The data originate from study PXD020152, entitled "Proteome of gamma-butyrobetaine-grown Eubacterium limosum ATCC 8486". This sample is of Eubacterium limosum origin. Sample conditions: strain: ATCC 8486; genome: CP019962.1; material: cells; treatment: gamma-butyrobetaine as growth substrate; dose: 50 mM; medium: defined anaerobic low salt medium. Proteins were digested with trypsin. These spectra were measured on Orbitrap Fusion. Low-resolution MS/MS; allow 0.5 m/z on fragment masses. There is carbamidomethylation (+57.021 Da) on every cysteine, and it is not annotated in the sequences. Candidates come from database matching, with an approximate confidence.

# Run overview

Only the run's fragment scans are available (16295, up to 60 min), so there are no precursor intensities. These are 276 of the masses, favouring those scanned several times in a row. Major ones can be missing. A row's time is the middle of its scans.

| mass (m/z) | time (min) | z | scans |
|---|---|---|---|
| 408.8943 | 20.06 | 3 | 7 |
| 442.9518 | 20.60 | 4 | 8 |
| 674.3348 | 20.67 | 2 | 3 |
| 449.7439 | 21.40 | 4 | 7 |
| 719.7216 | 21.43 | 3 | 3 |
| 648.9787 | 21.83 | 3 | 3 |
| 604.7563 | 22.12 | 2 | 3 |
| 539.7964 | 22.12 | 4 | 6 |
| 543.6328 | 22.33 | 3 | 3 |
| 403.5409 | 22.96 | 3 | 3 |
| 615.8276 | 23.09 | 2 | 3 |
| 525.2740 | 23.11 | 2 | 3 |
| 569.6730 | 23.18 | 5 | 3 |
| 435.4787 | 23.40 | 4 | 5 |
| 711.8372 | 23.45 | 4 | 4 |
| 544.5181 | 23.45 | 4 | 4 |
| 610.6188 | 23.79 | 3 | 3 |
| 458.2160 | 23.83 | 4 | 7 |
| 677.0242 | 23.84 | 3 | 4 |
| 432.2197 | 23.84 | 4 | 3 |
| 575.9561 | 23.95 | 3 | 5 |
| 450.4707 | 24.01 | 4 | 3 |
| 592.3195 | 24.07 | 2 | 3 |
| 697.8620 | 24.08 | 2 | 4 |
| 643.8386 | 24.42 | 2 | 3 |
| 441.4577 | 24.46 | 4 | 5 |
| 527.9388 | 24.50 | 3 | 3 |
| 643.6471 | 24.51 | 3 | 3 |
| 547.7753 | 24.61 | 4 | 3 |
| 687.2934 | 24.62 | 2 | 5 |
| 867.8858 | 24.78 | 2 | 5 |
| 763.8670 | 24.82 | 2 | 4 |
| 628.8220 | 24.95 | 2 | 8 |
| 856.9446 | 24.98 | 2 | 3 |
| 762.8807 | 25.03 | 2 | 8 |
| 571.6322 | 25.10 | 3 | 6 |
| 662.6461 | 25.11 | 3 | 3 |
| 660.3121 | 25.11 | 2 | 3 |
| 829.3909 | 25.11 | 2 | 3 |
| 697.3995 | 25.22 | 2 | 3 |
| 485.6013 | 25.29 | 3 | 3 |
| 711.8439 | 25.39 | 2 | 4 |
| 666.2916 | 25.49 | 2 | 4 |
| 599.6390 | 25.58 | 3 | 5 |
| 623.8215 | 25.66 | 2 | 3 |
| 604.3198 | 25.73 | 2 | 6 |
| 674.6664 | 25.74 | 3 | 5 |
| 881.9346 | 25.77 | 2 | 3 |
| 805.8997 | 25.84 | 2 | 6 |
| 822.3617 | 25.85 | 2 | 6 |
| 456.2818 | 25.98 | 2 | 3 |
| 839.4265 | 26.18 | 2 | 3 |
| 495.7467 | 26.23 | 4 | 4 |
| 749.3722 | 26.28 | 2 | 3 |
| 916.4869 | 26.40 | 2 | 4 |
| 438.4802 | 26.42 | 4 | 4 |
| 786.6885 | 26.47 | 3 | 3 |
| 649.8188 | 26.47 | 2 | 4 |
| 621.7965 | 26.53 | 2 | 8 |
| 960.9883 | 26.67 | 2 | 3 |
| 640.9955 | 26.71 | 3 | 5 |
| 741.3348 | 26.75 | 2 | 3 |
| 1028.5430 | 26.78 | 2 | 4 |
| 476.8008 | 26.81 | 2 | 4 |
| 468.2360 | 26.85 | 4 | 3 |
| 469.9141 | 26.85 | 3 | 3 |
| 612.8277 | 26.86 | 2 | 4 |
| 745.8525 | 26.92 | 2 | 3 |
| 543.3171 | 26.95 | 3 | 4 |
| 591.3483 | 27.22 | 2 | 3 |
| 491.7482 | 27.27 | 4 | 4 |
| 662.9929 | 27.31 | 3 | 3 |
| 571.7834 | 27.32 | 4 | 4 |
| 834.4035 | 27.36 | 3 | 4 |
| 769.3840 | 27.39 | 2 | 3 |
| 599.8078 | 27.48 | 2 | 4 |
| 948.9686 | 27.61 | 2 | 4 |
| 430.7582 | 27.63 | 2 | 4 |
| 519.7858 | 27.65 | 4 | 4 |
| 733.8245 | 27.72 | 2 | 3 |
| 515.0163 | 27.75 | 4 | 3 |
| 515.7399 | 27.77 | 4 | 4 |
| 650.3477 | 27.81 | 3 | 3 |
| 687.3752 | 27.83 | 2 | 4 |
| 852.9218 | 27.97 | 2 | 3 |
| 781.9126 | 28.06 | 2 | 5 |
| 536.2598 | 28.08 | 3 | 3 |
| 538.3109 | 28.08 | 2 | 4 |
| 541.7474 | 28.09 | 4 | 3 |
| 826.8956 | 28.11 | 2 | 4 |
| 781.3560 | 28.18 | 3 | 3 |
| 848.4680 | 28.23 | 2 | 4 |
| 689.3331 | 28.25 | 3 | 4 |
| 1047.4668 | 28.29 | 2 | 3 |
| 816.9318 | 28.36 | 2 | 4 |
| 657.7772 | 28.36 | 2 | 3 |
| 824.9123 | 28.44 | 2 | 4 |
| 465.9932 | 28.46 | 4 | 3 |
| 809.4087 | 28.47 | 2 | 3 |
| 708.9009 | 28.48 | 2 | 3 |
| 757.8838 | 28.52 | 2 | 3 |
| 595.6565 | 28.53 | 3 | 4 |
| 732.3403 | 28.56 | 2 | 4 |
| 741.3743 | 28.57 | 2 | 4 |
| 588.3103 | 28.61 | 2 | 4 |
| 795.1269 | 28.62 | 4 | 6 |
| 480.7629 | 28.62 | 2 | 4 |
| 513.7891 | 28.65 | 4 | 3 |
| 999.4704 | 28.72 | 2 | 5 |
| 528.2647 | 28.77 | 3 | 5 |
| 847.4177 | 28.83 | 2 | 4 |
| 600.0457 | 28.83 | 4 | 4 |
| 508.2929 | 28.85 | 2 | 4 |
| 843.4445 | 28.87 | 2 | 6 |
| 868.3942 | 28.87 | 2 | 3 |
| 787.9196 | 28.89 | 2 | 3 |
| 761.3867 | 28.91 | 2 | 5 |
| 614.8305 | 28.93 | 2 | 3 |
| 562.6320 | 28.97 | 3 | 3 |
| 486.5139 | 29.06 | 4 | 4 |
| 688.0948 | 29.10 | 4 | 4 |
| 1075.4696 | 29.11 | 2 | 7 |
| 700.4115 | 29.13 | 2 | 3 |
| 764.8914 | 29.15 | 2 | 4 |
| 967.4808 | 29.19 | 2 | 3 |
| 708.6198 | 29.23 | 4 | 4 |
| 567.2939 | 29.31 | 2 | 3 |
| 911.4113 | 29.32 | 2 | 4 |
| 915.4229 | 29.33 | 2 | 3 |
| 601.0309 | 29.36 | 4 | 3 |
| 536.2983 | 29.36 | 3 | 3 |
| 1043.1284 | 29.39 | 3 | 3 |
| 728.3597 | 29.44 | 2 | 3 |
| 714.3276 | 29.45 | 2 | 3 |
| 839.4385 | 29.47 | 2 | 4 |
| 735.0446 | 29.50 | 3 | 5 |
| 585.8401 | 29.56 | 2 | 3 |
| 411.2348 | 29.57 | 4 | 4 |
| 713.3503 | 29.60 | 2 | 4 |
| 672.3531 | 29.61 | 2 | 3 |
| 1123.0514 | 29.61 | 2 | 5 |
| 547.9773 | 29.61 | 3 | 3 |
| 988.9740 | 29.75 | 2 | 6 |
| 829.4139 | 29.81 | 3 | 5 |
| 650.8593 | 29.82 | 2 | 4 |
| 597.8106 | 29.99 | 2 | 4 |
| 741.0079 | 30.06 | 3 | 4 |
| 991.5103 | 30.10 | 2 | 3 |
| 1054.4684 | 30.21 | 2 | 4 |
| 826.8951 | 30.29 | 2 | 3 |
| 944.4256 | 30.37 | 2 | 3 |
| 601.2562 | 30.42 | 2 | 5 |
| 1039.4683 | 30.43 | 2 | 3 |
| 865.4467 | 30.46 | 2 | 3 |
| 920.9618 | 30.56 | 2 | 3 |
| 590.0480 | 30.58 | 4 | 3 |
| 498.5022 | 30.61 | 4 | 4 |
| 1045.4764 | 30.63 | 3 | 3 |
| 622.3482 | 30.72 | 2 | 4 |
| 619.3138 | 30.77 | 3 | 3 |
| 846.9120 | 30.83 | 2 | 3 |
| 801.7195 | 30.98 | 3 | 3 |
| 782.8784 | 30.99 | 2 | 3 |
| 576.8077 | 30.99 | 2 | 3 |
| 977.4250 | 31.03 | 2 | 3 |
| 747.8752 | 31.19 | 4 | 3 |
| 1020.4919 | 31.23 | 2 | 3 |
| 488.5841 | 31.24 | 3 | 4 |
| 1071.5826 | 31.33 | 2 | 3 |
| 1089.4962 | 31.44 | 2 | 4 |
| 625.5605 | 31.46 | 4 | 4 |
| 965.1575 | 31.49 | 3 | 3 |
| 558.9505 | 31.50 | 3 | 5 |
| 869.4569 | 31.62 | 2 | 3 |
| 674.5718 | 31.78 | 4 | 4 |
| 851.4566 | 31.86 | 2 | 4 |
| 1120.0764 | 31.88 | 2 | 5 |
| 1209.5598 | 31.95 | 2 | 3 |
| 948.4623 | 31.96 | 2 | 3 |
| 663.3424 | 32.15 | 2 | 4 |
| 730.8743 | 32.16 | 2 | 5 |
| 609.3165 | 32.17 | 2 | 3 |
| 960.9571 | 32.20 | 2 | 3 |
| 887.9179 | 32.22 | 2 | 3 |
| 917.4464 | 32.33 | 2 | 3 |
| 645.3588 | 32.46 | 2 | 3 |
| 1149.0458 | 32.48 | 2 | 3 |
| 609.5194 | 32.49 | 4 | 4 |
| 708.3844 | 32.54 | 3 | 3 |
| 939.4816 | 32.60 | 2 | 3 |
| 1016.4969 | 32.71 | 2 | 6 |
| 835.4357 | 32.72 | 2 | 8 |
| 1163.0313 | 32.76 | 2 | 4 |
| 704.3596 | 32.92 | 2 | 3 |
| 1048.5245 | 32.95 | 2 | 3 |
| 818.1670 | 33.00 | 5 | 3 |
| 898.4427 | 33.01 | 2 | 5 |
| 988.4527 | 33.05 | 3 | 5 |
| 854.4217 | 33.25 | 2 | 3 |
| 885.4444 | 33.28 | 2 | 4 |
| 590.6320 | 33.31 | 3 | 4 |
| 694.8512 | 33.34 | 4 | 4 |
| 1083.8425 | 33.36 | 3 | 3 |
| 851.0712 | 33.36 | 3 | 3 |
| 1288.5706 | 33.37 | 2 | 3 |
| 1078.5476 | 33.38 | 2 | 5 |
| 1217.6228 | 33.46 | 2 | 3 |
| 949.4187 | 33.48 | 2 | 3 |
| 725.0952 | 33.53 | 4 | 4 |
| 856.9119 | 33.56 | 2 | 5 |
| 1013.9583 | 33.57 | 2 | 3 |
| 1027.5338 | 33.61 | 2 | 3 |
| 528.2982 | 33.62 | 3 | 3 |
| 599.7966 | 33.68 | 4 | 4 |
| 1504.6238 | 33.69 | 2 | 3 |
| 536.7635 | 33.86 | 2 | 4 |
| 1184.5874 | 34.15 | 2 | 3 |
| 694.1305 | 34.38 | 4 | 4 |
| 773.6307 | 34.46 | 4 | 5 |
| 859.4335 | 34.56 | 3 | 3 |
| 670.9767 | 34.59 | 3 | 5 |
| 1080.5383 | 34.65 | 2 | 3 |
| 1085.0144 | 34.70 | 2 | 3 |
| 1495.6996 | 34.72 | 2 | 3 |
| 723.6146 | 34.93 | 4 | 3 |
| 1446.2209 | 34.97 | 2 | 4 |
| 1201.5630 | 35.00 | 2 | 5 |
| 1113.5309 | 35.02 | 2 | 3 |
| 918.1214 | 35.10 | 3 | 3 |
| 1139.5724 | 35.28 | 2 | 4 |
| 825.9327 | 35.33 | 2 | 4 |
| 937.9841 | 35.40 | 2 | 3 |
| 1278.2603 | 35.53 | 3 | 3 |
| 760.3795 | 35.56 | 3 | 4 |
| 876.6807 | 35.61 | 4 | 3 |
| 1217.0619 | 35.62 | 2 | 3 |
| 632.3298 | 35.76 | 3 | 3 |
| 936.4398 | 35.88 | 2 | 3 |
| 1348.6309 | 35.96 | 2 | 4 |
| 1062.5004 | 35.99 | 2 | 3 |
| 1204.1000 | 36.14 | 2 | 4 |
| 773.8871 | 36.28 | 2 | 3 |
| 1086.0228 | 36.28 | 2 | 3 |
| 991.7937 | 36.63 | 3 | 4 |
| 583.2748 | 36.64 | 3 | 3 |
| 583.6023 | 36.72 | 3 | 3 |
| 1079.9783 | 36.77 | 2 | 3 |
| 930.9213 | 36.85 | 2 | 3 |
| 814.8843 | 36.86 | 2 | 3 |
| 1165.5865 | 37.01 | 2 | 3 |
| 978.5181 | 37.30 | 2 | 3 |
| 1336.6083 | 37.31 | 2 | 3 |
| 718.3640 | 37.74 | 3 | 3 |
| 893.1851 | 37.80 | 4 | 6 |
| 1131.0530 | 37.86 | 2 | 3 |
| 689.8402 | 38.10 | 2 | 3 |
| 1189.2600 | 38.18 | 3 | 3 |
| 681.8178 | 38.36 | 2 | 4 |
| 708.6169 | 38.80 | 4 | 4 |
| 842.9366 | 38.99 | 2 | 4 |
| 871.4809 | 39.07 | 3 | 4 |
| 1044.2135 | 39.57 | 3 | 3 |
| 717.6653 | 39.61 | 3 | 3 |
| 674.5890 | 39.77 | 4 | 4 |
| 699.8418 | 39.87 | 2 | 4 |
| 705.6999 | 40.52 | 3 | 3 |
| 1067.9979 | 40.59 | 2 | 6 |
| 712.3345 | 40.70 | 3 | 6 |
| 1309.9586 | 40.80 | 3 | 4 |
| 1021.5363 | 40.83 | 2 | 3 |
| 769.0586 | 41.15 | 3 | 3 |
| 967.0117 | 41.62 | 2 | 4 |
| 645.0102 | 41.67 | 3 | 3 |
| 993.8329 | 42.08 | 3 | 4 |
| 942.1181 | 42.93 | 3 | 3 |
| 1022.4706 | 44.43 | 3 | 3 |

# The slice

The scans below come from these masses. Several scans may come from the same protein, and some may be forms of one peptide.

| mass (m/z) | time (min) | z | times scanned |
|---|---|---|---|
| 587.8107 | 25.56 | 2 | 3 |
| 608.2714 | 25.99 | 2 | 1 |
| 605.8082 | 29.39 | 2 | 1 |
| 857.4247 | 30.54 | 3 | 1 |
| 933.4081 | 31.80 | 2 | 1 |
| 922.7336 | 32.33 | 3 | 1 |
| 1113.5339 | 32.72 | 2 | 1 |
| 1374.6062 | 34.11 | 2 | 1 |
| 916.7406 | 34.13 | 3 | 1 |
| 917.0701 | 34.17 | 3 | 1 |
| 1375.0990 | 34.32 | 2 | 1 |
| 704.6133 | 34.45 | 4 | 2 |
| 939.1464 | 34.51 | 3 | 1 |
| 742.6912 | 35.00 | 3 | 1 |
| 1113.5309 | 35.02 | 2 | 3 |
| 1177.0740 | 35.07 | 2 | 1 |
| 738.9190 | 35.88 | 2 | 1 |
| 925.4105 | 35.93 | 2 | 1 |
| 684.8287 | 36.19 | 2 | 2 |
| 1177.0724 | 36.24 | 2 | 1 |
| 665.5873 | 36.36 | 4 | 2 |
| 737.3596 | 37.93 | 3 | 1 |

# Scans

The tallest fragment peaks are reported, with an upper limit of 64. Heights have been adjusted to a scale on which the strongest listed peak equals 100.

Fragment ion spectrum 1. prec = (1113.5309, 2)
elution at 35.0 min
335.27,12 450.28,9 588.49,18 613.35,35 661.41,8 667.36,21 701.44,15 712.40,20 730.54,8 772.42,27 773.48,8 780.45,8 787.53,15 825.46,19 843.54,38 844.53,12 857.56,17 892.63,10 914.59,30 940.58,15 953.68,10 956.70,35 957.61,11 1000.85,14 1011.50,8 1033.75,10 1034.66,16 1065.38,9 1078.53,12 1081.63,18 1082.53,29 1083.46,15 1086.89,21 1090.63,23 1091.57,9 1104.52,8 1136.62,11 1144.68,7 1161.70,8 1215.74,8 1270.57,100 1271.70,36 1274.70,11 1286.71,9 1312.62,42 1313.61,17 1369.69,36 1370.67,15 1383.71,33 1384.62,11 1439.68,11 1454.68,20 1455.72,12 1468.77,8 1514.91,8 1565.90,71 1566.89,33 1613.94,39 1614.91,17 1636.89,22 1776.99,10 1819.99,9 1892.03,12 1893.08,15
Top candidate: LLSEM(+15.99)APVVGMEQLVYDCR
Posterior probability: 99%
Also possible: n/a
Peak assignments: y2 at 335.27, y3 at 450.28, y4 at 613.35, b6 at 661.41, y5 at 712.40, a7 at 730.54, y6 at 825.46, b8 at 857.56, y15++ at 892.63, y7 at 953.68, b9 at 956.70, b9 iso1 at 957.61, y17++ at 1000.85, y8 at 1082.53, y8 iso1 at 1083.46, p-H2O++ at 1104.52, b11 at 1144.68, y10 at 1270.57, y10 iso1 at 1271.70, y11 at 1369.69, y11 iso1 at 1370.67, b13-H2O at 1383.71, b13-H2O iso1 at 1384.62, y12 at 1468.77, b14 at 1514.91, y13 at 1565.90, y13 iso1 at 1566.89, b15 at 1613.94, b15 iso1 at 1614.91, y14 at 1636.89, b16 at 1776.99, b17 at 1892.03, b17 iso1 at 1893.08

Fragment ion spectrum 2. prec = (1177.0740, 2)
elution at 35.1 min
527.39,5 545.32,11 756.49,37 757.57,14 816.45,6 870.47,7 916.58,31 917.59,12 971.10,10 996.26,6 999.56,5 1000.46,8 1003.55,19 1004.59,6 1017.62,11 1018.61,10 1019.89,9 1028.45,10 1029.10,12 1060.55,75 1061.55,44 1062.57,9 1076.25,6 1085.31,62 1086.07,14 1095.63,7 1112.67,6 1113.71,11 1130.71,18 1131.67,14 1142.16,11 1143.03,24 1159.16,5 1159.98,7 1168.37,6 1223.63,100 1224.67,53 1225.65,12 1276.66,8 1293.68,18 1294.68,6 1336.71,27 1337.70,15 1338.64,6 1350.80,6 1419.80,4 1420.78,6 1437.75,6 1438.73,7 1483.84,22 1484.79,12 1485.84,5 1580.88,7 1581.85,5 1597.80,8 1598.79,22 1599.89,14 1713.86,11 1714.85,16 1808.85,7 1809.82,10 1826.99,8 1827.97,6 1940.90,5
Top candidate: LAIN(+0.98)NLDDFIYGSCPNPVTTK
Posterior probability: 70%
Also possible: LAINN(+0.98)LDDFIYGSCPNPVTTK, 25%
Localization is not certain.
Peak assignments for the leading candidate: y5 at 545.32, y7 at 756.49, y7 iso1 at 757.57, b8 at 870.47, y8 at 916.58, y8 iso1 at 917.59, y17++ at 971.10, b9-H2O at 999.56, b9-NH3 at 1000.46, y9 at 1003.55, y9 iso1 at 1004.59, b9 at 1017.62, y18++ at 1028.45, y10 at 1060.55, y10 iso1 at 1061.55, y19-H2O++ at 1076.25, y19++ at 1085.31, b10-H2O at 1112.67, b10 at 1130.71, b10 iso1 at 1131.67, p-H2O++ at 1168.37, y11 at 1223.63, y11 iso1 at 1224.67, b11-NH3 at 1276.66, b11 at 1293.68, b11 iso1 at 1294.68, y12 at 1336.71, y12 iso1 at 1337.70, b12 at 1350.80, b13-H2O at 1419.80, b13-NH3 at 1420.78, b13 at 1437.75, y13 at 1483.84, y13 iso1 at 1484.79, b14 at 1597.80, y14 at 1598.79, y14 iso1 at 1599.89, y15 at 1713.86, b16 at 1808.85, y16-NH3 at 1809.82, y16 at 1826.99, y16 iso1 at 1827.97, y17 at 1940.90

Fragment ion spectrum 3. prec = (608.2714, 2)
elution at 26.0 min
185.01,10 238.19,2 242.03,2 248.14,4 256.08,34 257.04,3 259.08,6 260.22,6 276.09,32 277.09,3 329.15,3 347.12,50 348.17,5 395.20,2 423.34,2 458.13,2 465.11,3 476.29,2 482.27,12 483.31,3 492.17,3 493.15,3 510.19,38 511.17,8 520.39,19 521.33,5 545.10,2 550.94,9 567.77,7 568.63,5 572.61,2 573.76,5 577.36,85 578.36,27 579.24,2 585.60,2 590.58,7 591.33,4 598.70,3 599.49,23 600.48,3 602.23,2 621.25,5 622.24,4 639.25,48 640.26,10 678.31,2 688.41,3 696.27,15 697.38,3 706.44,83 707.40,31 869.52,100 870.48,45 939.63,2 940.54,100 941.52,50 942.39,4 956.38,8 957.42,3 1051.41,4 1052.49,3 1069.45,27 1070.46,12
Top candidate: DCAYEGPYLK
Posterior probability: 99%
Also possible: n/a
Peak assignments: a2 at 248.14, b2-NH3 at 259.08, y2 at 260.22, b2 at 276.09, b3-H2O at 329.15, b3 at 347.12, y3 at 423.34, a4 at 482.27, b4-H2O at 492.17, b4-NH3 at 493.15, b4 at 510.19, b4 iso1 at 511.17, y4 at 520.39, y4 iso1 at 521.33, y9++ at 550.94, y5 at 577.36, y5 iso1 at 578.36, p-H2O++ at 599.49, b5-H2O at 621.25, b5 at 639.25, b5 iso1 at 640.26, y6-H2O at 688.41, b6 at 696.27, b6 iso1 at 697.38, y6 at 706.44, y6 iso1 at 707.40, y7 at 869.52, y7 iso1 at 870.48, y8 at 940.54, y8 iso1 at 941.52, b8 at 956.38, b8 iso1 at 957.42, b9-H2O at 1051.41, b9-H2O iso1 at 1052.49, b9 at 1069.45, b9 iso1 at 1070.46

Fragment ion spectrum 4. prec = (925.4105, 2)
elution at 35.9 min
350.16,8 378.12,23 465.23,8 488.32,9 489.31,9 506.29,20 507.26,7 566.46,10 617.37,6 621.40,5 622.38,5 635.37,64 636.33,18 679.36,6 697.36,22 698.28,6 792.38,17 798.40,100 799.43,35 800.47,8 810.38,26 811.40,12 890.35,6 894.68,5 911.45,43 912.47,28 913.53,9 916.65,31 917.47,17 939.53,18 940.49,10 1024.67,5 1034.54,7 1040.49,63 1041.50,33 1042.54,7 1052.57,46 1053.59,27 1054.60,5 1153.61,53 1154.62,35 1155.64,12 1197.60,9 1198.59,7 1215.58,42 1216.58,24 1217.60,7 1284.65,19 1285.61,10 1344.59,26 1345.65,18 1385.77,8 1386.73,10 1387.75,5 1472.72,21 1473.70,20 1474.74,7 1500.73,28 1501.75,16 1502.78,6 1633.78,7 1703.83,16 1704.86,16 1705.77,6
Top candidate: YWDTMLELYEQCAK
Posterior probability: 99%
Also possible: n/a
Peak assignments: b2 at 350.16, y3 at 378.12, b3 at 465.23, y4-H2O at 488.32, y4-NH3 at 489.31, y4 at 506.29, y4 iso1 at 507.26, b4 at 566.46, y5-H2O at 617.37, y5 at 635.37, y5 iso1 at 636.33, b5-H2O at 679.36, b5 at 697.36, b5 iso1 at 698.28, b6-H2O at 792.38, y6 at 798.40, y6 iso1 at 799.43, b6 at 810.38, b6 iso1 at 811.40, y7 at 911.45, y7 iso1 at 912.47, p-H2O++ at 916.65, b7 at 939.53, b7 iso1 at 940.49, a8 at 1024.67, b8-H2O at 1034.54, y8 at 1040.49, y8 iso1 at 1041.50, b8 at 1052.57, b8 iso1 at 1053.59, y9 at 1153.61, y9 iso1 at 1154.62, b9-H2O at 1197.60, b9 at 1215.58, b9 iso1 at 1216.58, y10 at 1284.65, y10 iso1 at 1285.61, b10 at 1344.59, b10 iso1 at 1345.65, y11 at 1385.77, b11 at 1472.72, b11 iso1 at 1473.70, y12 at 1500.73, y12 iso1 at 1501.75, b13 at 1703.83, b13 iso1 at 1704.86

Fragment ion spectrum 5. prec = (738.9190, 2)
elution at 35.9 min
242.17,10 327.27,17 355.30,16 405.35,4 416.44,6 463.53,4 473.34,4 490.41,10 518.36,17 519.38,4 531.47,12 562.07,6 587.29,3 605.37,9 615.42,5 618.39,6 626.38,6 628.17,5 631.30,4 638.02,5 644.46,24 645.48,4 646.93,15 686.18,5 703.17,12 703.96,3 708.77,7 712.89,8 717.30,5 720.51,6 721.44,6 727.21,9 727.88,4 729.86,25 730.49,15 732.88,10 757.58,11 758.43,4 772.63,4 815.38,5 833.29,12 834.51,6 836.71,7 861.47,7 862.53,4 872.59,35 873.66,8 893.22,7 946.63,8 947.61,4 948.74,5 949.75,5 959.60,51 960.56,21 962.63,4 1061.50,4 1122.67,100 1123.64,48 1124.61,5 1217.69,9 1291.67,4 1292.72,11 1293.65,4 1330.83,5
Top candidate: ALGIYSN(+0.98)IIDGVLK
Posterior probability: 99%
Also possible: n/a
Peak assignments: b3 at 242.17, a4 at 327.27, b4 at 355.30, y4 at 416.44, a5 at 490.41, b5 at 518.36, b5 iso1 at 519.38, y5 at 531.47, b6-H2O at 587.29, b6 at 605.37, y11++ at 618.39, y6-H2O at 626.38, y6 at 644.46, y6 iso1 at 645.48, y12++ at 646.93, b7 at 720.51, p-H2O++ at 729.86, y7 at 757.58, y7 iso1 at 758.43, y8 at 872.59, y8 iso1 at 873.66, b9 at 946.63, b9 iso1 at 947.61, y9 at 959.60, y9 iso1 at 960.56, b10 at 1061.50, y10 at 1122.67, y10 iso1 at 1123.64, b12 at 1217.69, y12 at 1292.72, y12 iso1 at 1293.65, b13 at 1330.83

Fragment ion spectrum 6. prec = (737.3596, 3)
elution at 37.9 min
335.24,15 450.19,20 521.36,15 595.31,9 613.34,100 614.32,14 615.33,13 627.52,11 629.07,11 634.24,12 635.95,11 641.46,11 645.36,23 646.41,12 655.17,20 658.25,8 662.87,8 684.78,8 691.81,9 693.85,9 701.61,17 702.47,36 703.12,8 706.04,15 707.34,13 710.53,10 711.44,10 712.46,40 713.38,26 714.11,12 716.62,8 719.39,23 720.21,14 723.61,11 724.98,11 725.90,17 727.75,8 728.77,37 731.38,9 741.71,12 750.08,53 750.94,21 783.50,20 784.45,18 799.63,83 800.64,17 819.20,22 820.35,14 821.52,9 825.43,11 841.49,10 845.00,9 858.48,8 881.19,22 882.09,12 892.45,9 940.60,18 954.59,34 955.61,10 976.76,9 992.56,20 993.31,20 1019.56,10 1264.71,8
Compared with scan 1, the neutral mass is about 15.99 Da lighter. Shared peaks include that scan's y2, y3, y4, y5 and y6. Moved by the same mass, divided by the ion's charge: scan 1's b6 to 645.36, b8 to 841.49, b9 to 940.60, y17++ to 992.56.
Top candidate: LLSEMAPVVGMEQLVYDCR
Posterior probability: 99%
Also possible: n/a
Peak assignments: y2 at 335.24, y3 at 450.19, y4-H2O at 595.31, y4 at 613.34, y4 iso1 at 614.32, y10++ at 635.95, b6 at 645.36, b6 iso1 at 646.41, y5 at 712.46, b14++ at 750.08, y13++ at 783.50, b15++ at 799.63, y14++ at 819.20, y6 at 825.43, b8 at 841.49, b16++ at 881.19, b9 at 940.60, y17++ at 992.56

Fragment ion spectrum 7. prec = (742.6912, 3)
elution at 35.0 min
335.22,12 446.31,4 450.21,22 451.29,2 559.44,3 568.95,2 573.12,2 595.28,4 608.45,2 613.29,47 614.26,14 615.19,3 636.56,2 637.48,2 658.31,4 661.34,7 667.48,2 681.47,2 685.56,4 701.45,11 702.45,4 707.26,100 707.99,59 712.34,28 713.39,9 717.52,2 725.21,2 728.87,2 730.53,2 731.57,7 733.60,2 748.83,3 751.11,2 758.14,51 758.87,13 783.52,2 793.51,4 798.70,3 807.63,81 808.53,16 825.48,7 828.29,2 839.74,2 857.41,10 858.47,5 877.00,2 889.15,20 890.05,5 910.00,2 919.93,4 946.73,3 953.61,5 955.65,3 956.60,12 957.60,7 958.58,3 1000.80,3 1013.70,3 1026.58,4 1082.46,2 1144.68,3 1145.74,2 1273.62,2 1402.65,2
The same neutral mass as scan 1, in a different charge state and at about the same time. Recurring here: that scan's b11, y2, y3, y4, y5, y6, y7 and y8.
Top candidate: LLSEM(+15.99)APVVGMEQLVYDCR
Posterior probability: 99%
Also possible: n/a
Peak assignments: y2 at 335.22, y3 at 450.21, y3 iso1 at 451.29, y4-H2O at 595.28, y4 at 613.29, y4 iso1 at 614.26, b6 at 661.34, y11++ at 685.56, b13++ at 701.45, y5 at 712.34, y5 iso1 at 713.39, b14++ at 758.14, y13++ at 783.52, b15++ at 807.63, y6 at 825.48, b8 at 857.41, b8 iso1 at 858.47, b16++ at 889.15, y7 at 953.61, b9 at 956.60, b9 iso1 at 957.60, b10 at 1013.70, b18++ at 1026.58, y8 at 1082.46, b11 at 1144.68, b11 iso1 at 1145.74, b12 at 1273.62

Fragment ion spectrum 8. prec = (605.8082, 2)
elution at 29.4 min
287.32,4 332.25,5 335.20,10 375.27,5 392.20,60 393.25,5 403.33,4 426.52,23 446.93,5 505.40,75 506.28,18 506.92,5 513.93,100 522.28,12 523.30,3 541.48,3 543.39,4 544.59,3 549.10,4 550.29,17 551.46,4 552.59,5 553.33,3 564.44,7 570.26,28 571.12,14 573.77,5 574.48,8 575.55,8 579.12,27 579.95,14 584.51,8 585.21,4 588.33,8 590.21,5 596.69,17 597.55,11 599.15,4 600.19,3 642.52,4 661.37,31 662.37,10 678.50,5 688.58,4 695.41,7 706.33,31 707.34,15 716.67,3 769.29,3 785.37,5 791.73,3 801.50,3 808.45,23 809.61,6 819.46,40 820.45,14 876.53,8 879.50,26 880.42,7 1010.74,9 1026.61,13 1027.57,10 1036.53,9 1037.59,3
Top candidate: AIFAM(+15.99)GVLGCR
Posterior probability: 99%
Also possible: n/a
Peak assignments: b3 at 332.25, y2 at 335.20, y3 at 392.20, y3 iso1 at 393.25, b4 at 403.33, y4 at 505.40, y4 iso1 at 506.28, y9++ at 513.93, a5 at 522.28, b5 at 550.29, b5 iso1 at 551.46, y10++ at 570.26, p-H2O++ at 596.69, y6 at 661.37, y6 iso1 at 662.37, b7 at 706.33, b7 iso1 at 707.34, b8-H2O at 801.50, y7 at 808.45, y7 iso1 at 809.61, b8 at 819.46, b8 iso1 at 820.45, b9 at 876.53, y8 at 879.50, y8 iso1 at 880.42, y9 at 1026.61, y9 iso1 at 1027.57, b10 at 1036.53, b10 iso1 at 1037.59

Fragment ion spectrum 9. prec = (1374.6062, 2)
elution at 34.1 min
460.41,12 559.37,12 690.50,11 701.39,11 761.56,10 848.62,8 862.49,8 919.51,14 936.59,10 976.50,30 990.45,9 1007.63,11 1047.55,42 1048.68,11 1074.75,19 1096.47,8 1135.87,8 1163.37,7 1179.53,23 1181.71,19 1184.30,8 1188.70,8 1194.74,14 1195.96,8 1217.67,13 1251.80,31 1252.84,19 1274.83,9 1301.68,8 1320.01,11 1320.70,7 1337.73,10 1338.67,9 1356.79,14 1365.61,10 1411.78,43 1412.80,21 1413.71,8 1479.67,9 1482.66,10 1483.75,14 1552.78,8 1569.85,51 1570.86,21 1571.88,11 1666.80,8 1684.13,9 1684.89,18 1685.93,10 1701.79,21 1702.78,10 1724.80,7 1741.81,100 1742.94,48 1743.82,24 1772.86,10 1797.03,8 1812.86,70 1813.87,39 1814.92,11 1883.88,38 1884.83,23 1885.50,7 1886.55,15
Top candidate: LSDANGCFAAGDSACGFANTAMVLAEK
Posterior probability: 99%
Also possible: n/a
Peak assignments: y4 at 460.41, y5 at 559.37, y6 at 690.50, b7-NH3 at 701.39, y7 at 761.56, y8 at 862.49, b9-NH3 at 919.51, b9 at 936.59, y9 at 976.50, b10-NH3 at 990.45, b10 at 1007.63, y10 at 1047.55, y10 iso1 at 1048.68, b12 at 1179.53, y23++ at 1181.71, y11 at 1194.74, y12 at 1251.80, y12 iso1 at 1252.84, y25++ at 1274.83, b14-NH3 at 1320.70, b14 at 1337.73, b14 iso1 at 1338.67, p-H2O++ at 1365.61, y13 at 1411.78, y13 iso1 at 1412.80, b15-H2O at 1479.67, y14 at 1482.66, y15-NH3 at 1552.78, y15 at 1569.85, y15 iso1 at 1570.86, y16-H2O at 1666.80, y16 at 1684.89, y16 iso1 at 1685.93, b17 at 1701.79, b17 iso1 at 1702.78, y17-NH3 at 1724.80, y17 at 1741.81, y17 iso1 at 1742.94, b18 at 1772.86, y18 at 1812.86, y18 iso1 at 1813.87, y19 at 1883.88, y19 iso1 at 1884.83, b19 at 1886.55

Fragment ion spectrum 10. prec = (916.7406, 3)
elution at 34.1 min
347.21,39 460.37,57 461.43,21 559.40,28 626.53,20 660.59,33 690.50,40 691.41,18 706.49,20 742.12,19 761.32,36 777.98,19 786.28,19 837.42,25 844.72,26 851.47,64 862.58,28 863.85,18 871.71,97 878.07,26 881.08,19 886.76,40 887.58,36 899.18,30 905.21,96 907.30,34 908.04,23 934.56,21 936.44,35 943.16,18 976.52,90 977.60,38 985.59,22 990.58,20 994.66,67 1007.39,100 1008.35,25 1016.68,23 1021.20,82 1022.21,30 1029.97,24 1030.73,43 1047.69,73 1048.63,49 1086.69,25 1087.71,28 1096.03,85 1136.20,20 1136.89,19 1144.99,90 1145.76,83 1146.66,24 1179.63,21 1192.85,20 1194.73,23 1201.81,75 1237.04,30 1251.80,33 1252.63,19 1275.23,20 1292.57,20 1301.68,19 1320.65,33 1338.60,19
Same neutral mass as scan 9, at another charge and at about the same time. Recurring here: scan 9's y5, y6, y7, y8, y9, y10, y11 and y12.
Top candidate: LSDANGCFAAGDSACGFANTAMVLAEK
Posterior probability: 99%
Also possible: n/a
Peak assignments: y3 at 347.21, y4 at 460.37, y4 iso1 at 461.43, y5 at 559.40, y12++ at 626.53, b14-H2O++ at 660.59, y6 at 690.50, y6 iso1 at 691.41, y13++ at 706.49, y14++ at 742.12, y7 at 761.32, b16++ at 777.98, a8 at 837.42, b17++ at 851.47, y8 at 862.58, y17++ at 871.71, b18-H2O++ at 878.07, b18++ at 886.76, y18++ at 907.30, b9 at 936.44, y9 at 976.52, y9 iso1 at 977.60, b20-H2O++ at 985.59, b20++ at 994.66, b10 at 1007.39, b10 iso1 at 1008.35, b21-H2O++ at 1021.20, b21++ at 1029.97, y10 at 1047.69, y10 iso1 at 1048.63, b22-H2O++ at 1086.69, b23-H2O++ at 1136.20, b23++ at 1144.99, b12 at 1179.63, y11 at 1194.73, b24++ at 1201.81, b25++ at 1237.04, y12 at 1251.80, y12 iso1 at 1252.63, b26-H2O++ at 1292.57, b26++ at 1301.68

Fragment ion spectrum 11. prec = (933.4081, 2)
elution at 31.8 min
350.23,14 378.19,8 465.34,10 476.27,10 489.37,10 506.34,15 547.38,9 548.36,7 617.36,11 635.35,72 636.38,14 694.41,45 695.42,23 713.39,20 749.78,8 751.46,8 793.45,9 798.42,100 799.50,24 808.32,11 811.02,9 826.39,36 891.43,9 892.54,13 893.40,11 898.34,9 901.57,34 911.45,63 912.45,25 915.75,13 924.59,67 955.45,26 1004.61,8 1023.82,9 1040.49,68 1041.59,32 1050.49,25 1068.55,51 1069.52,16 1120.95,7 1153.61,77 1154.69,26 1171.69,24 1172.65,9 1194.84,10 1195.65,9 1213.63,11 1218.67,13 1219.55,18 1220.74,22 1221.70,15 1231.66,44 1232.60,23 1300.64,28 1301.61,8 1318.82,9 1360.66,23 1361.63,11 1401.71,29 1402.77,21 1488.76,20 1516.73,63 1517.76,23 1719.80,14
Relative to scan 4, this peptide measures about 16.00 Da heavier. The peaks in common include scan 4's b3, y3, y4, y5, y6, y7, y8 and y9. Shifted by that mass: that scan's b5 to 713.39, b6 to 826.39, b7 to 955.45, b8 to 1068.55, b9 to 1231.66.
Top candidate: YWDTM(+15.99)LELYEQCAK
Posterior probability: 99%
Also possible: n/a
Peak assignments: b2 at 350.23, y3 at 378.19, b3 at 465.34, y4-NH3 at 489.37, y4 at 506.34, y5-H2O at 617.36, y5 at 635.35, y5 iso1 at 636.38, b5 at 713.39, y6 at 798.42, y6 iso1 at 799.50, b6-H2O at 808.32, b6 at 826.39, y7 at 911.45, y7 iso1 at 912.45, p-H2O++ at 924.59, b7 at 955.45, y8 at 1040.49, y8 iso1 at 1041.59, b8-H2O at 1050.49, b8 at 1068.55, b8 iso1 at 1069.52, y9 at 1153.61, y9 iso1 at 1154.69, b9-H2O at 1213.63, b9 at 1231.66, b9 iso1 at 1232.60, y10 at 1300.64, y10 iso1 at 1301.61, b10 at 1360.66, b10 iso1 at 1361.63, y11 at 1401.71, y11 iso1 at 1402.77, b11 at 1488.76, y12 at 1516.73, y12 iso1 at 1517.76, b13 at 1719.80

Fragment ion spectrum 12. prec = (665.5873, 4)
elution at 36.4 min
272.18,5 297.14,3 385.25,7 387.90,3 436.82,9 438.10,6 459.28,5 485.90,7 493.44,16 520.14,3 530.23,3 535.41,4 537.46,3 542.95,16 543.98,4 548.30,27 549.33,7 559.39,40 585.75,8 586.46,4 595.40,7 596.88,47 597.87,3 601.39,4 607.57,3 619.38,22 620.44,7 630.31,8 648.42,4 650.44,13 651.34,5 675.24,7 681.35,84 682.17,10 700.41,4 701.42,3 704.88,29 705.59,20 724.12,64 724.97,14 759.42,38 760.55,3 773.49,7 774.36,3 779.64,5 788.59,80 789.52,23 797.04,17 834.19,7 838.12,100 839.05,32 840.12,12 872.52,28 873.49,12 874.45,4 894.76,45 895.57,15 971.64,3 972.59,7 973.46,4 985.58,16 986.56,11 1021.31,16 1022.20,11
Top candidate: AAELYAPGVLVEFETVPDFTEHPK
Posterior probability: 99%
Also possible: n/a
Peak assignments: b3 at 272.18, b4 at 385.25, b9++ at 436.82, y8++ at 485.90, b10++ or y4-NH3 at 493.44, y9++ at 535.41, b11++ at 542.95, b5 at 548.30, b5 iso1 at 549.33, y14+++ at 559.39, y10++ at 585.75, y15+++ at 596.88, b6-H2O at 601.39, b12++ at 607.57, b6 at 619.38, b6 iso1 at 620.44, y11++ at 650.44, y18+++ or b13++ at 681.35, y19+++ at 704.88, y12++ at 724.12, y20+++ at 759.42, b8 at 773.49, b8 iso1 at 774.36, y13++ at 788.59, y21+++ at 797.04, y14++ at 838.12, b9 at 872.52, y7 at 873.49, y7 iso1 at 874.45, y15++ at 894.76, y17++ at 972.59, b10 at 985.58, b10 iso1 at 986.56, y18++ at 1021.31

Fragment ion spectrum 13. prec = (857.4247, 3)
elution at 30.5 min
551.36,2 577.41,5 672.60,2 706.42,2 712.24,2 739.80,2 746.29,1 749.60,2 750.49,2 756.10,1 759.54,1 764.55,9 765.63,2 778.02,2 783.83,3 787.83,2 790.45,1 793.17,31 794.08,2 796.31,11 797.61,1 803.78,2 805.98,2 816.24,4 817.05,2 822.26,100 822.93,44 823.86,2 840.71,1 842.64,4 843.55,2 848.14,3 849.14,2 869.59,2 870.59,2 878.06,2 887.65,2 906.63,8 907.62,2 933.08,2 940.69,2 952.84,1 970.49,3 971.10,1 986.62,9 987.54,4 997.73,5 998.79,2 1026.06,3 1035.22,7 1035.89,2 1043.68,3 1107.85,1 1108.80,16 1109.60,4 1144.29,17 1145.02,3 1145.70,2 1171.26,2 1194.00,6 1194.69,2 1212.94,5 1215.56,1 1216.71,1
Top candidate: ALVAFEQGAVGPSKDCAYEGPYLK
Posterior probability: 99%
Also possible: n/a
Peak assignments: y5 at 577.41, y11++ at 672.60, y13++ at 764.55, y14++ at 793.17, y22+++ at 796.31, y16++ at 878.06, y17++ at 906.63, y18++ at 970.49, b10 at 986.62, b10 iso1 at 987.54, b19++ at 997.73, y19++ at 1035.22, b11 at 1043.68, y20++ at 1108.80, y21++ at 1144.29, b23++ at 1212.94

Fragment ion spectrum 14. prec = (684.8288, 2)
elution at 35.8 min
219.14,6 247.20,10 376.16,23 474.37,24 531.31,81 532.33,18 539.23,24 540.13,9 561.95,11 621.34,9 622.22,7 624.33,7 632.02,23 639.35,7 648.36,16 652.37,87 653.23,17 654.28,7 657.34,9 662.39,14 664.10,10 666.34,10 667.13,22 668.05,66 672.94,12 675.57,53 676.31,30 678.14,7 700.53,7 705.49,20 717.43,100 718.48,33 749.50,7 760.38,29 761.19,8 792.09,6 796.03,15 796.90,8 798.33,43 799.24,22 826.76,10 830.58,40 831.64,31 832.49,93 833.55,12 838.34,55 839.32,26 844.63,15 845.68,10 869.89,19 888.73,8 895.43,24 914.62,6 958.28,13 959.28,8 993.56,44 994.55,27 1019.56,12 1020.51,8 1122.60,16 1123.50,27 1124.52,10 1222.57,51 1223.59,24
Top candidate: DMEYLWGN(+0.98)LVK
Posterior probability: 95%
Also possible: n/a
Peak assignments: a2 at 219.14, b2 at 247.20, b3 at 376.16, y4 at 474.37, y5 at 531.31, y5 iso1 at 532.33, b4 at 539.23, b4 iso1 at 540.13, y9++ at 561.95, a5 at 624.33, b5 at 652.37, b5 iso1 at 653.23, p-H2O++ at 675.57, y6-NH3 at 700.53, y6 at 717.43, y6 iso1 at 718.48, y7 at 830.58, b6 at 838.34, b6 iso1 at 839.32, b7 at 895.43, y8 at 993.56, y8 iso1 at 994.55, y9 at 1122.60, b9 at 1123.50, b9 iso1 at 1124.52, b10 at 1222.57, b10 iso1 at 1223.59

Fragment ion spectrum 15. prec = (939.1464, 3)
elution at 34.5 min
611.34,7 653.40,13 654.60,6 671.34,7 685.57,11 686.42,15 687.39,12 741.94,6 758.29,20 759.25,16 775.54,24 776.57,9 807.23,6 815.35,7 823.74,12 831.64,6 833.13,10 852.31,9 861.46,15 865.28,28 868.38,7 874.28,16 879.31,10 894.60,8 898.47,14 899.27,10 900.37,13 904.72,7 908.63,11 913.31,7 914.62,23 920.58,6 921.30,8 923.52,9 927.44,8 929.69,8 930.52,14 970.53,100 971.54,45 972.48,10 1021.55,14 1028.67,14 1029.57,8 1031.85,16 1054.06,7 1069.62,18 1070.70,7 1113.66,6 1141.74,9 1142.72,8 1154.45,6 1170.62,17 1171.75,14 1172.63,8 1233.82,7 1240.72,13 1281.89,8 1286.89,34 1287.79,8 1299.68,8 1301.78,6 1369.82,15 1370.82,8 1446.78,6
Against scan 12, the neutral mass is about 156.10 Da heavier. Shared peaks include that scan's y15++. Shifted by that mass, divided by the ion's charge: scan 12's b6 to 775.54 (b7 here), b8 to 929.69 (b9 here), b9 to 1028.67 (b10 here), b10 to 1141.74 (b11 here), b12++ to 685.57 (b13++ here).
Top candidate: RAAELYAPGVLVEFETVPDFTEHPK
Posterior probability: 99%
Also possible: n/a
Peak assignments: y5 at 611.34, b13++ at 685.57, b6-H2O at 686.42, b7 at 775.54, b7 iso1 at 776.57, b15++ at 823.74, b16++ at 874.28, y15++ at 894.60, b17-H2O++ at 914.62, b17++ at 923.52, b9 at 929.69, y8 at 970.53, y8 iso1 at 971.54, b10 at 1028.67, y9 at 1069.62, y9 iso1 at 1070.70, a11 at 1113.66, b11 at 1141.74, y10 at 1170.62, y10 iso1 at 1171.75, b12 at 1240.72, b23++ at 1286.89, y11 at 1299.68, b13 at 1369.82, b13 iso1 at 1370.82, y12 at 1446.78

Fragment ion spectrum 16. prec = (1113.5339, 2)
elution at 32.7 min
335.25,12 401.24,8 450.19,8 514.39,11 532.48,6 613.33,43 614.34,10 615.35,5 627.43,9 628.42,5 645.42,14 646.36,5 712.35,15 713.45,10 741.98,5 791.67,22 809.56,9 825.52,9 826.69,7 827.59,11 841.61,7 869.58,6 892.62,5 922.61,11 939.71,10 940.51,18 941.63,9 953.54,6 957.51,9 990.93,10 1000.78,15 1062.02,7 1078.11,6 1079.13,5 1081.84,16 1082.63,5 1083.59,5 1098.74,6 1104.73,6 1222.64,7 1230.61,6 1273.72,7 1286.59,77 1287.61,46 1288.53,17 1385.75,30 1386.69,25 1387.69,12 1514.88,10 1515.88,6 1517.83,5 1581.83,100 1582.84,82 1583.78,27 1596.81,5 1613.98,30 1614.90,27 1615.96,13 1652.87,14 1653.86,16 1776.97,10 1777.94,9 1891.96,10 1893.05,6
Same neutral mass as scan 7, at another charge, but 2 min earlier. A modification may sit on another residue here, which would move the fragments between the two sites. The peaks in common include that scan's b12, y2, y3, y4, y5, y6 and y7.
Top candidate: LLSEMAPVVGM(+15.99)EQLVYDCR
Posterior probability: 99%
Also possible: n/a
Peak assignments: y2 at 335.25, y3 at 450.19, y4 at 613.33, y4 iso1 at 614.34, b6-H2O at 627.43, b6 at 645.42, b6 iso1 at 646.36, y5 at 712.35, y13++ at 791.67, y6 at 825.52, b8 at 841.61, y15++ at 892.62, b9-H2O at 922.61, b9 at 940.51, b9 iso1 at 941.63, y7 at 953.54, y17++ at 1000.78, p-H2O++ at 1104.73, b12 at 1273.72, y10 at 1286.59, y10 iso1 at 1287.61, y11 at 1385.75, y11 iso1 at 1386.69, b14 at 1514.88, b14 iso1 at 1515.88, y13 at 1581.83, y13 iso1 at 1582.84, b15-NH3 at 1596.81, b15 at 1613.98, b15 iso1 at 1614.90, y14 at 1652.87, y14 iso1 at 1653.86, b16 at 1776.97, b16 iso1 at 1777.94, b17 at 1891.96, b17 iso1 at 1893.05

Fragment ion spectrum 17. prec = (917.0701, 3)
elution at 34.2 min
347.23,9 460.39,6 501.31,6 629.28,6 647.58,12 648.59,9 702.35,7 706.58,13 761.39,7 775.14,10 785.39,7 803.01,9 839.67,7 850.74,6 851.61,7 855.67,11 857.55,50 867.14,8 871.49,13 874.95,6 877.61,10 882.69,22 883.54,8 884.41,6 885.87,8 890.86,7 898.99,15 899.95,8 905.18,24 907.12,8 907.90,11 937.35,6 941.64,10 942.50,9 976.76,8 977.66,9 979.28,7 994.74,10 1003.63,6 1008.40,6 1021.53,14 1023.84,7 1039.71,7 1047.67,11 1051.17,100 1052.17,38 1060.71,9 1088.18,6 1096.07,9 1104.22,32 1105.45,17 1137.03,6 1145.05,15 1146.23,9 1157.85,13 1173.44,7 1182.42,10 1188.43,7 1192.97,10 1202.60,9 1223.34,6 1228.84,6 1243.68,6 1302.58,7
Compared with scan 10, the neutral mass is about 0.99 Da heavier. Recurring here: scan 10's b20++, y3, y4, y7, y10, y13++, y17++ and y18++.
Top candidate: LSDAN(+0.98)GCFAAGDSACGFANTAMVLAEK
Posterior probability: 80%
Also possible: something unlisted, 20%
Peak assignments: y3 at 347.23, y4 at 460.39, y13++ at 706.58, y7 at 761.39, y15++ at 785.39, y17++ at 871.49, y18++ at 907.12, b9 at 937.35, b20++ at 994.74, b10 at 1008.40, b21-H2O++ at 1021.53, y10 at 1047.67, y21++ or b22++ at 1096.07, y23++ at 1182.42, b24-H2O++ at 1192.97

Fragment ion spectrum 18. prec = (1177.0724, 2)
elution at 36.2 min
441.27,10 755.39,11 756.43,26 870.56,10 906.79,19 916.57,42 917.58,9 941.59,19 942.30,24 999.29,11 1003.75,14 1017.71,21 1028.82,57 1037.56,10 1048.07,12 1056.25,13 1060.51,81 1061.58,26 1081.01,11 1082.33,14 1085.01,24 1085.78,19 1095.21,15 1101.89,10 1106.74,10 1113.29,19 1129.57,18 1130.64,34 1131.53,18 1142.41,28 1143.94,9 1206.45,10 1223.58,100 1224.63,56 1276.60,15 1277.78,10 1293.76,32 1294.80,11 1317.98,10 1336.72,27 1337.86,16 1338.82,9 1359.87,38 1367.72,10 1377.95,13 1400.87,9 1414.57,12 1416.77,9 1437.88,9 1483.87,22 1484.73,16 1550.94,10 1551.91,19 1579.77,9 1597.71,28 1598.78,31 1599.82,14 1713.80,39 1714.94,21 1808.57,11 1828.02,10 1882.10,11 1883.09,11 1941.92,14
Top candidate: LAINN(+0.98)LDDFIYGSCPNPVTTK
Posterior probability: 70%
Also possible: LAIN(+0.98)NLDDFIYGSCPNPVTTK, 20%
Localization is not certain.
Peak assignments for the leading candidate: b7 at 755.39, y7 at 756.43, b8 at 870.56, y8 at 916.57, y8 iso1 at 917.58, y18++ at 1028.82, y10 at 1060.51, y10 iso1 at 1061.58, y19++ at 1085.01, b10 at 1130.64, b10 iso1 at 1131.53, y11 at 1223.58, y11 iso1 at 1224.63, b11-NH3 at 1276.60, b11-NH3 iso1 at 1277.78, b11 at 1293.76, b11 iso1 at 1294.80, y12 at 1336.72, y12 iso1 at 1337.86, y13 at 1483.87, y13 iso1 at 1484.73, b14-H2O at 1579.77, b14 at 1597.71, y14 at 1598.78, y14 iso1 at 1599.82, y15 at 1713.80, y15 iso1 at 1714.94, y17 at 1941.92

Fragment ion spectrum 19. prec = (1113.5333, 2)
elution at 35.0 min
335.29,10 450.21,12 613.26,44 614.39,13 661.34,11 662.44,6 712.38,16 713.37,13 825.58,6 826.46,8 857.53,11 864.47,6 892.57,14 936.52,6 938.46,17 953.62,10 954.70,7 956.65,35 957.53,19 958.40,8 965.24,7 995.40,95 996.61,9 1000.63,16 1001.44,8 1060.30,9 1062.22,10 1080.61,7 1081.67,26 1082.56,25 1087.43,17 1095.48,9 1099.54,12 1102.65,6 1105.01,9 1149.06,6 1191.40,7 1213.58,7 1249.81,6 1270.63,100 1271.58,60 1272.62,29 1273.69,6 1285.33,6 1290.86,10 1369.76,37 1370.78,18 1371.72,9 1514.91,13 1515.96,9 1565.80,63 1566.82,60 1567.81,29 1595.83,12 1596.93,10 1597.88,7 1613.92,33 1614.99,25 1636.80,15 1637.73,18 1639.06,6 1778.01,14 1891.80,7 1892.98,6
The same neutral mass as scan 7, at another charge and at about the same time. The peaks in common include that scan's b12, y2, y3, y4, y5, y6, y7 and y8.
Top candidate: LLSEM(+15.99)APVVGMEQLVYDCR
Posterior probability: 99%
Also possible: n/a
Peak assignments: y2 at 335.29, y3 at 450.21, y4 at 613.26, y4 iso1 at 614.39, b6 at 661.34, b6 iso1 at 662.44, y5 at 712.38, y6 at 825.58, b8 at 857.53, y15++ at 892.57, y7-NH3 at 936.52, y7 at 953.62, y7 iso1 at 954.70, b9 at 956.65, b9 iso1 at 957.53, y17++ at 1000.63, y8 at 1082.56, y9 at 1213.58, y10 at 1270.63, y10 iso1 at 1271.58, b12 at 1273.69, y11 at 1369.76, y11 iso1 at 1370.78, b14 at 1514.91, b14 iso1 at 1515.96, y13 at 1565.80, y13 iso1 at 1566.82, b15-H2O at 1595.83, b15-H2O iso1 at 1596.93, b15 at 1613.92, b15 iso1 at 1614.99, y14 at 1636.80, y14 iso1 at 1637.73

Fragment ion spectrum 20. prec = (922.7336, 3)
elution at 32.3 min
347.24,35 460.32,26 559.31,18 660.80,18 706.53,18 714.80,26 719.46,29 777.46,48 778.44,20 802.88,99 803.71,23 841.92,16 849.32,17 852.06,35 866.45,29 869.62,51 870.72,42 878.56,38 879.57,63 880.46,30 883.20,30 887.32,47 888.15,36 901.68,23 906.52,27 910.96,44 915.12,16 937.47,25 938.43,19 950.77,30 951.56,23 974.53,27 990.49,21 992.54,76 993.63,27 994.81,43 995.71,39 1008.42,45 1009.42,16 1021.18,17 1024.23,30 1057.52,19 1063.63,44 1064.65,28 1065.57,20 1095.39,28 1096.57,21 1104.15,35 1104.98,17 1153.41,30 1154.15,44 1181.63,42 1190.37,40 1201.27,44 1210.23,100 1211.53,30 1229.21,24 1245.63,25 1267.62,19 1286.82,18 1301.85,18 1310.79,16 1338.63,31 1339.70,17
Top candidate: LSDAN(+0.98)GCFAAGDSACGFANTAM(+15.99)VLAEK via the M+1 peak
Posterior probability: 90%
Also possible: n/a
Peak assignments: y3 at 347.24, y4 at 460.32, b6 or y5 at 559.31, b14-H2O++ at 660.80, y6 at 706.53, y13++ at 714.80, y7 at 777.46, y16-H2O++ at 841.92, b8-NH3 at 849.32, b17++ at 852.06, b8 at 866.45, y8 at 878.56, y17++ at 879.57, b18++ at 887.32, y18++ at 915.12, b9 at 937.47, b9 iso1 at 938.43, y19++ at 950.77, y9-H2O at 974.53, b10-H2O at 990.49, y9 at 992.54, y9 iso1 at 993.63, b20++ at 994.81, b10 at 1008.42, b10 iso1 at 1009.42, y20++ at 1024.23, y10 at 1063.63, y10 iso1 at 1064.65, y21++ or b22++ at 1104.15, b23++ at 1153.41, y23++ at 1190.37, b24-H2O++ at 1201.27, b24++ at 1210.23, b25++ at 1245.63, y12 or b13 at 1267.62, b14 at 1338.63, b14 iso1 at 1339.70

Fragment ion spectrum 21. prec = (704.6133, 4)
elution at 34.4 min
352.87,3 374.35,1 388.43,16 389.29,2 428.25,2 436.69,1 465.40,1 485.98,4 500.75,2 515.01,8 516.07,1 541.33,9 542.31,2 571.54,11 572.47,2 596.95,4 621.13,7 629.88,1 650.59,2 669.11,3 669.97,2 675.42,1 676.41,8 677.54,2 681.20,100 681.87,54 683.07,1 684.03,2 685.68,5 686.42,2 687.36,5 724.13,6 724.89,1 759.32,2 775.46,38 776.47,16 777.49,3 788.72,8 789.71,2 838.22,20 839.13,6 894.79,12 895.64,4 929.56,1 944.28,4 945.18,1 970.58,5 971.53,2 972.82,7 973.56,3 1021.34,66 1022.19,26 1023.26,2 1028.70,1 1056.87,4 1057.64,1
Same neutral mass as scan 15, in a different charge state and at about the same time. Recurring here: scan 15's b7, b13++, y8 and y15++.
Top candidate: RAAELYAPGVLVEFETVPDFTEHPK
Posterior probability: 99%
Also possible: n/a
Peak assignments: b6++ at 352.87, b7++ at 388.43, y8++ at 485.98, b10++ at 515.01, b5 at 541.33, b5 iso1 at 542.31, b11++ at 571.54, b12++ at 621.13, y11++ at 650.59, y18+++ at 681.20, b13++ at 685.68, b6-H2O at 686.42, b6-NH3 at 687.36, y12++ at 724.13, b7 at 775.46, b7 iso1 at 776.47, y13++ at 788.72, y14++ at 838.22, y15++ at 894.79, y16++ at 944.28, y8 at 970.58, y8 iso1 at 971.53, y18++ at 1021.34, y19++ at 1056.87

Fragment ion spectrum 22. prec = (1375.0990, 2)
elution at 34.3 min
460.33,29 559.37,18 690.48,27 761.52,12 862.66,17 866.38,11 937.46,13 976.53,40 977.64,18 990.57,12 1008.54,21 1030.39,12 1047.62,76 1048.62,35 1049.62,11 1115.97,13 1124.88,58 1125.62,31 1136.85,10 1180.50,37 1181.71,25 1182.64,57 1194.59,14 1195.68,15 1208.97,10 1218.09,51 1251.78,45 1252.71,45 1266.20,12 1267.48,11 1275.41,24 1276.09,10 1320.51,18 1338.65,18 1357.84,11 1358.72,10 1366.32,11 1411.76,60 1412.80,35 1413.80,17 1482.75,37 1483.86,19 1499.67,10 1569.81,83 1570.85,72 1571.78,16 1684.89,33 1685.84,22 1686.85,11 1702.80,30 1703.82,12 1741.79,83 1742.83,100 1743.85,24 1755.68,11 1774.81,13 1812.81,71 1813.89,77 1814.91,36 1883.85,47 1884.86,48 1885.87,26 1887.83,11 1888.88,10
Relative to scan 10, this peptide measures about 0.98 Da heavier. The peaks in common include that scan's y4, y6, y7, y9, y10, y11 and y12.
Top candidate: LSDAN(+0.98)GCFAAGDSACGFANTAMVLAEK
Posterior probability: 80%
Also possible: something unlisted, 20%
Peak assignments: y4 at 460.33, y5 or b6 at 559.37, y6 at 690.48, y7 at 761.52, y8 or y17-H2O++ at 862.66, b8 at 866.38, b9 at 937.46, y9 at 976.53, y9 iso1 at 977.64, b10-H2O at 990.57, b10 at 1008.54, y10 at 1047.62, y10 iso1 at 1048.62, y22++ at 1124.88, b12 at 1180.50, y11 at 1194.59, y12 at 1251.78, y12 iso1 at 1252.71, y25-H2O++ at 1266.20, b13 at 1267.48, y25++ at 1275.41, b14-H2O at 1320.51, b14 at 1338.65, p-H2O++ at 1366.32, y13 at 1411.76, y13 iso1 at 1412.80, y14 at 1482.75, y14 iso1 at 1483.86, y15 at 1569.81, y15 iso1 at 1570.85, y16 at 1684.89, y16 iso1 at 1685.84, b17 at 1702.80, b17 iso1 at 1703.82, y17 at 1741.79, y17 iso1 at 1742.83, b18-H2O at 1755.68, y18 at 1812.81, y18 iso1 at 1813.89, y19 at 1883.85, y19 iso1 at 1884.86, b19 at 1887.83, b19 iso1 at 1888.88

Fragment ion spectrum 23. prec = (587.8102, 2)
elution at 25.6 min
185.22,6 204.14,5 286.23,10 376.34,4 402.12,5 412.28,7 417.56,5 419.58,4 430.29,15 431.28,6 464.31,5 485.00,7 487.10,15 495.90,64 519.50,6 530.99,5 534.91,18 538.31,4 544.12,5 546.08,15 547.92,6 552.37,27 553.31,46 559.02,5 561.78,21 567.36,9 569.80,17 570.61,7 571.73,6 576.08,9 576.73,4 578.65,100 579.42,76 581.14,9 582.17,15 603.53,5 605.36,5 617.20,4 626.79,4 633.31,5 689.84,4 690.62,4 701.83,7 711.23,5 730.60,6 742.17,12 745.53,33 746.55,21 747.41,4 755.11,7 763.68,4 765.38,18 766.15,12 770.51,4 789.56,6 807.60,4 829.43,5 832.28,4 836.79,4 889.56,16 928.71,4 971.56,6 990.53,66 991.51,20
Top candidate: AITGSPIAMEGK
Posterior probability: 99%
Also possible: n/a
Peak assignments: b2 at 185.22, y2 at 204.14, b3 at 286.23, b5-H2O at 412.28, b5 at 430.29, b5 iso1 at 431.28, y4 at 464.31, y10++ at 495.90, y11++ at 552.37, p-H2O++ at 578.65, y7 at 745.53, y7 iso1 at 746.55, y9 at 889.56, b10 at 971.56, y10 at 990.53, y10 iso1 at 991.51

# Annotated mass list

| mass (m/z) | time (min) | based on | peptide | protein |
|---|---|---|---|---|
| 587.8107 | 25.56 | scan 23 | AITGSPIAMEGK | Methanol--corrinoid methyltransferase (A0AAC9QWL9) |
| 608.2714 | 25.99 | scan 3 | DCAYEGPYLK | Methanol--corrinoid methyltransferase (A0AAC9QWL9) |
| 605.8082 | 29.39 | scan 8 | AIFAM(+15.99)GVLGCR | Methanol--corrinoid methyltransferase (A0AAC9QWL9) |
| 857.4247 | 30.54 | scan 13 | ALVAFEQGAVGPSKDCAYEGPYLK | Methanol--corrinoid methyltransferase (A0AAC9QWL9) |
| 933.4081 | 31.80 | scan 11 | YWDTM(+15.99)LELYEQCAK | Methanol--corrinoid methyltransferase (A0AAC9QWL9) |
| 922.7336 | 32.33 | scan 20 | LSDAN(+0.98)GCFAAGDSACGFANTAM(+15.99)VLAEK via the M+1 peak | Methanol--corrinoid methyltransferase (A0AAC9QWL9) |
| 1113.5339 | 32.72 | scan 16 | LLSEMAPVVGM(+15.99)EQLVYDCR | Methanol--corrinoid methyltransferase (A0AAC9QWL9) |
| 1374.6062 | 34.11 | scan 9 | LSDANGCFAAGDSACGFANTAMVLAEK | Methanol--corrinoid methyltransferase (A0AAC9QWL9) |
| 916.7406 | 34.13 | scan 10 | LSDANGCFAAGDSACGFANTAMVLAEK | Methanol--corrinoid methyltransferase (A0AAC9QWL9) |
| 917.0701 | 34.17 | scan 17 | LSDAN(+0.98)GCFAAGDSACGFANTAMVLAEK (uncertain) | Methanol--corrinoid methyltransferase (A0AAC9QWL9), if the peptide is right |
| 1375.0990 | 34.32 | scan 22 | LSDAN(+0.98)GCFAAGDSACGFANTAMVLAEK (uncertain) | Methanol--corrinoid methyltransferase (A0AAC9QWL9), if the peptide is right |
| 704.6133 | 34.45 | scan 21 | RAAELYAPGVLVEFETVPDFTEHPK | Methanol--corrinoid methyltransferase (A0AAC9QWL9) |
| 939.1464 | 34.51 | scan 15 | RAAELYAPGVLVEFETVPDFTEHPK | Methanol--corrinoid methyltransferase (A0AAC9QWL9) |
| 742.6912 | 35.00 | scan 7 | LLSEM(+15.99)APVVGMEQLVYDCR | Methanol--corrinoid methyltransferase (A0AAC9QWL9) |
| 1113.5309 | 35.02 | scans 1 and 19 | LLSEM(+15.99)APVVGMEQLVYDCR | Methanol--corrinoid methyltransferase (A0AAC9QWL9) |
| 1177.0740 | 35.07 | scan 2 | LAIN(+0.98)NLDDFIYGSCPNPVTTK (site uncertain) | Methanol--corrinoid methyltransferase (A0AAC9QWL9) |
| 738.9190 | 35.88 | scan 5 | ALGIYSN(+0.98)IIDGVLK | Methanol--corrinoid methyltransferase (A0AAC9QWL9) |
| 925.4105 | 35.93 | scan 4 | YWDTMLELYEQCAK | Methanol--corrinoid methyltransferase (A0AAC9QWL9) |
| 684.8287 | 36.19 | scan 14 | DMEYLWGN(+0.98)LVK | Methanol--corrinoid methyltransferase (A0AAC9QWL9) |
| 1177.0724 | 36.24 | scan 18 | LAINN(+0.98)LDDFIYGSCPNPVTTK (site uncertain) | Methanol--corrinoid methyltransferase (A0AAC9QWL9) |
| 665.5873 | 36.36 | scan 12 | AAELYAPGVLVEFETVPDFTEHPK | Methanol--corrinoid methyltransferase (A0AAC9QWL9) |
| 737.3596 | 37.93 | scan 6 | LLSEMAPVVGMEQLVYDCR | Methanol--corrinoid methyltransferase (A0AAC9QWL9) |

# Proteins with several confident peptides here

- Scans 1, 2, 3, 4, 5, 6, 7, 8, 9, 10, 11, 12, 13, 14, 15, 16, 18, 19, 20, 21 and 23: 12 peptides of Methanol--corrinoid methyltransferase (B2M23_16850, A0AAC9QWL9). These scans cover residues 8-28, 59-97, 144-157, 186-234, 253-288 and 319-337 of its 460 residues. Scans 17 and 22 may belong here too.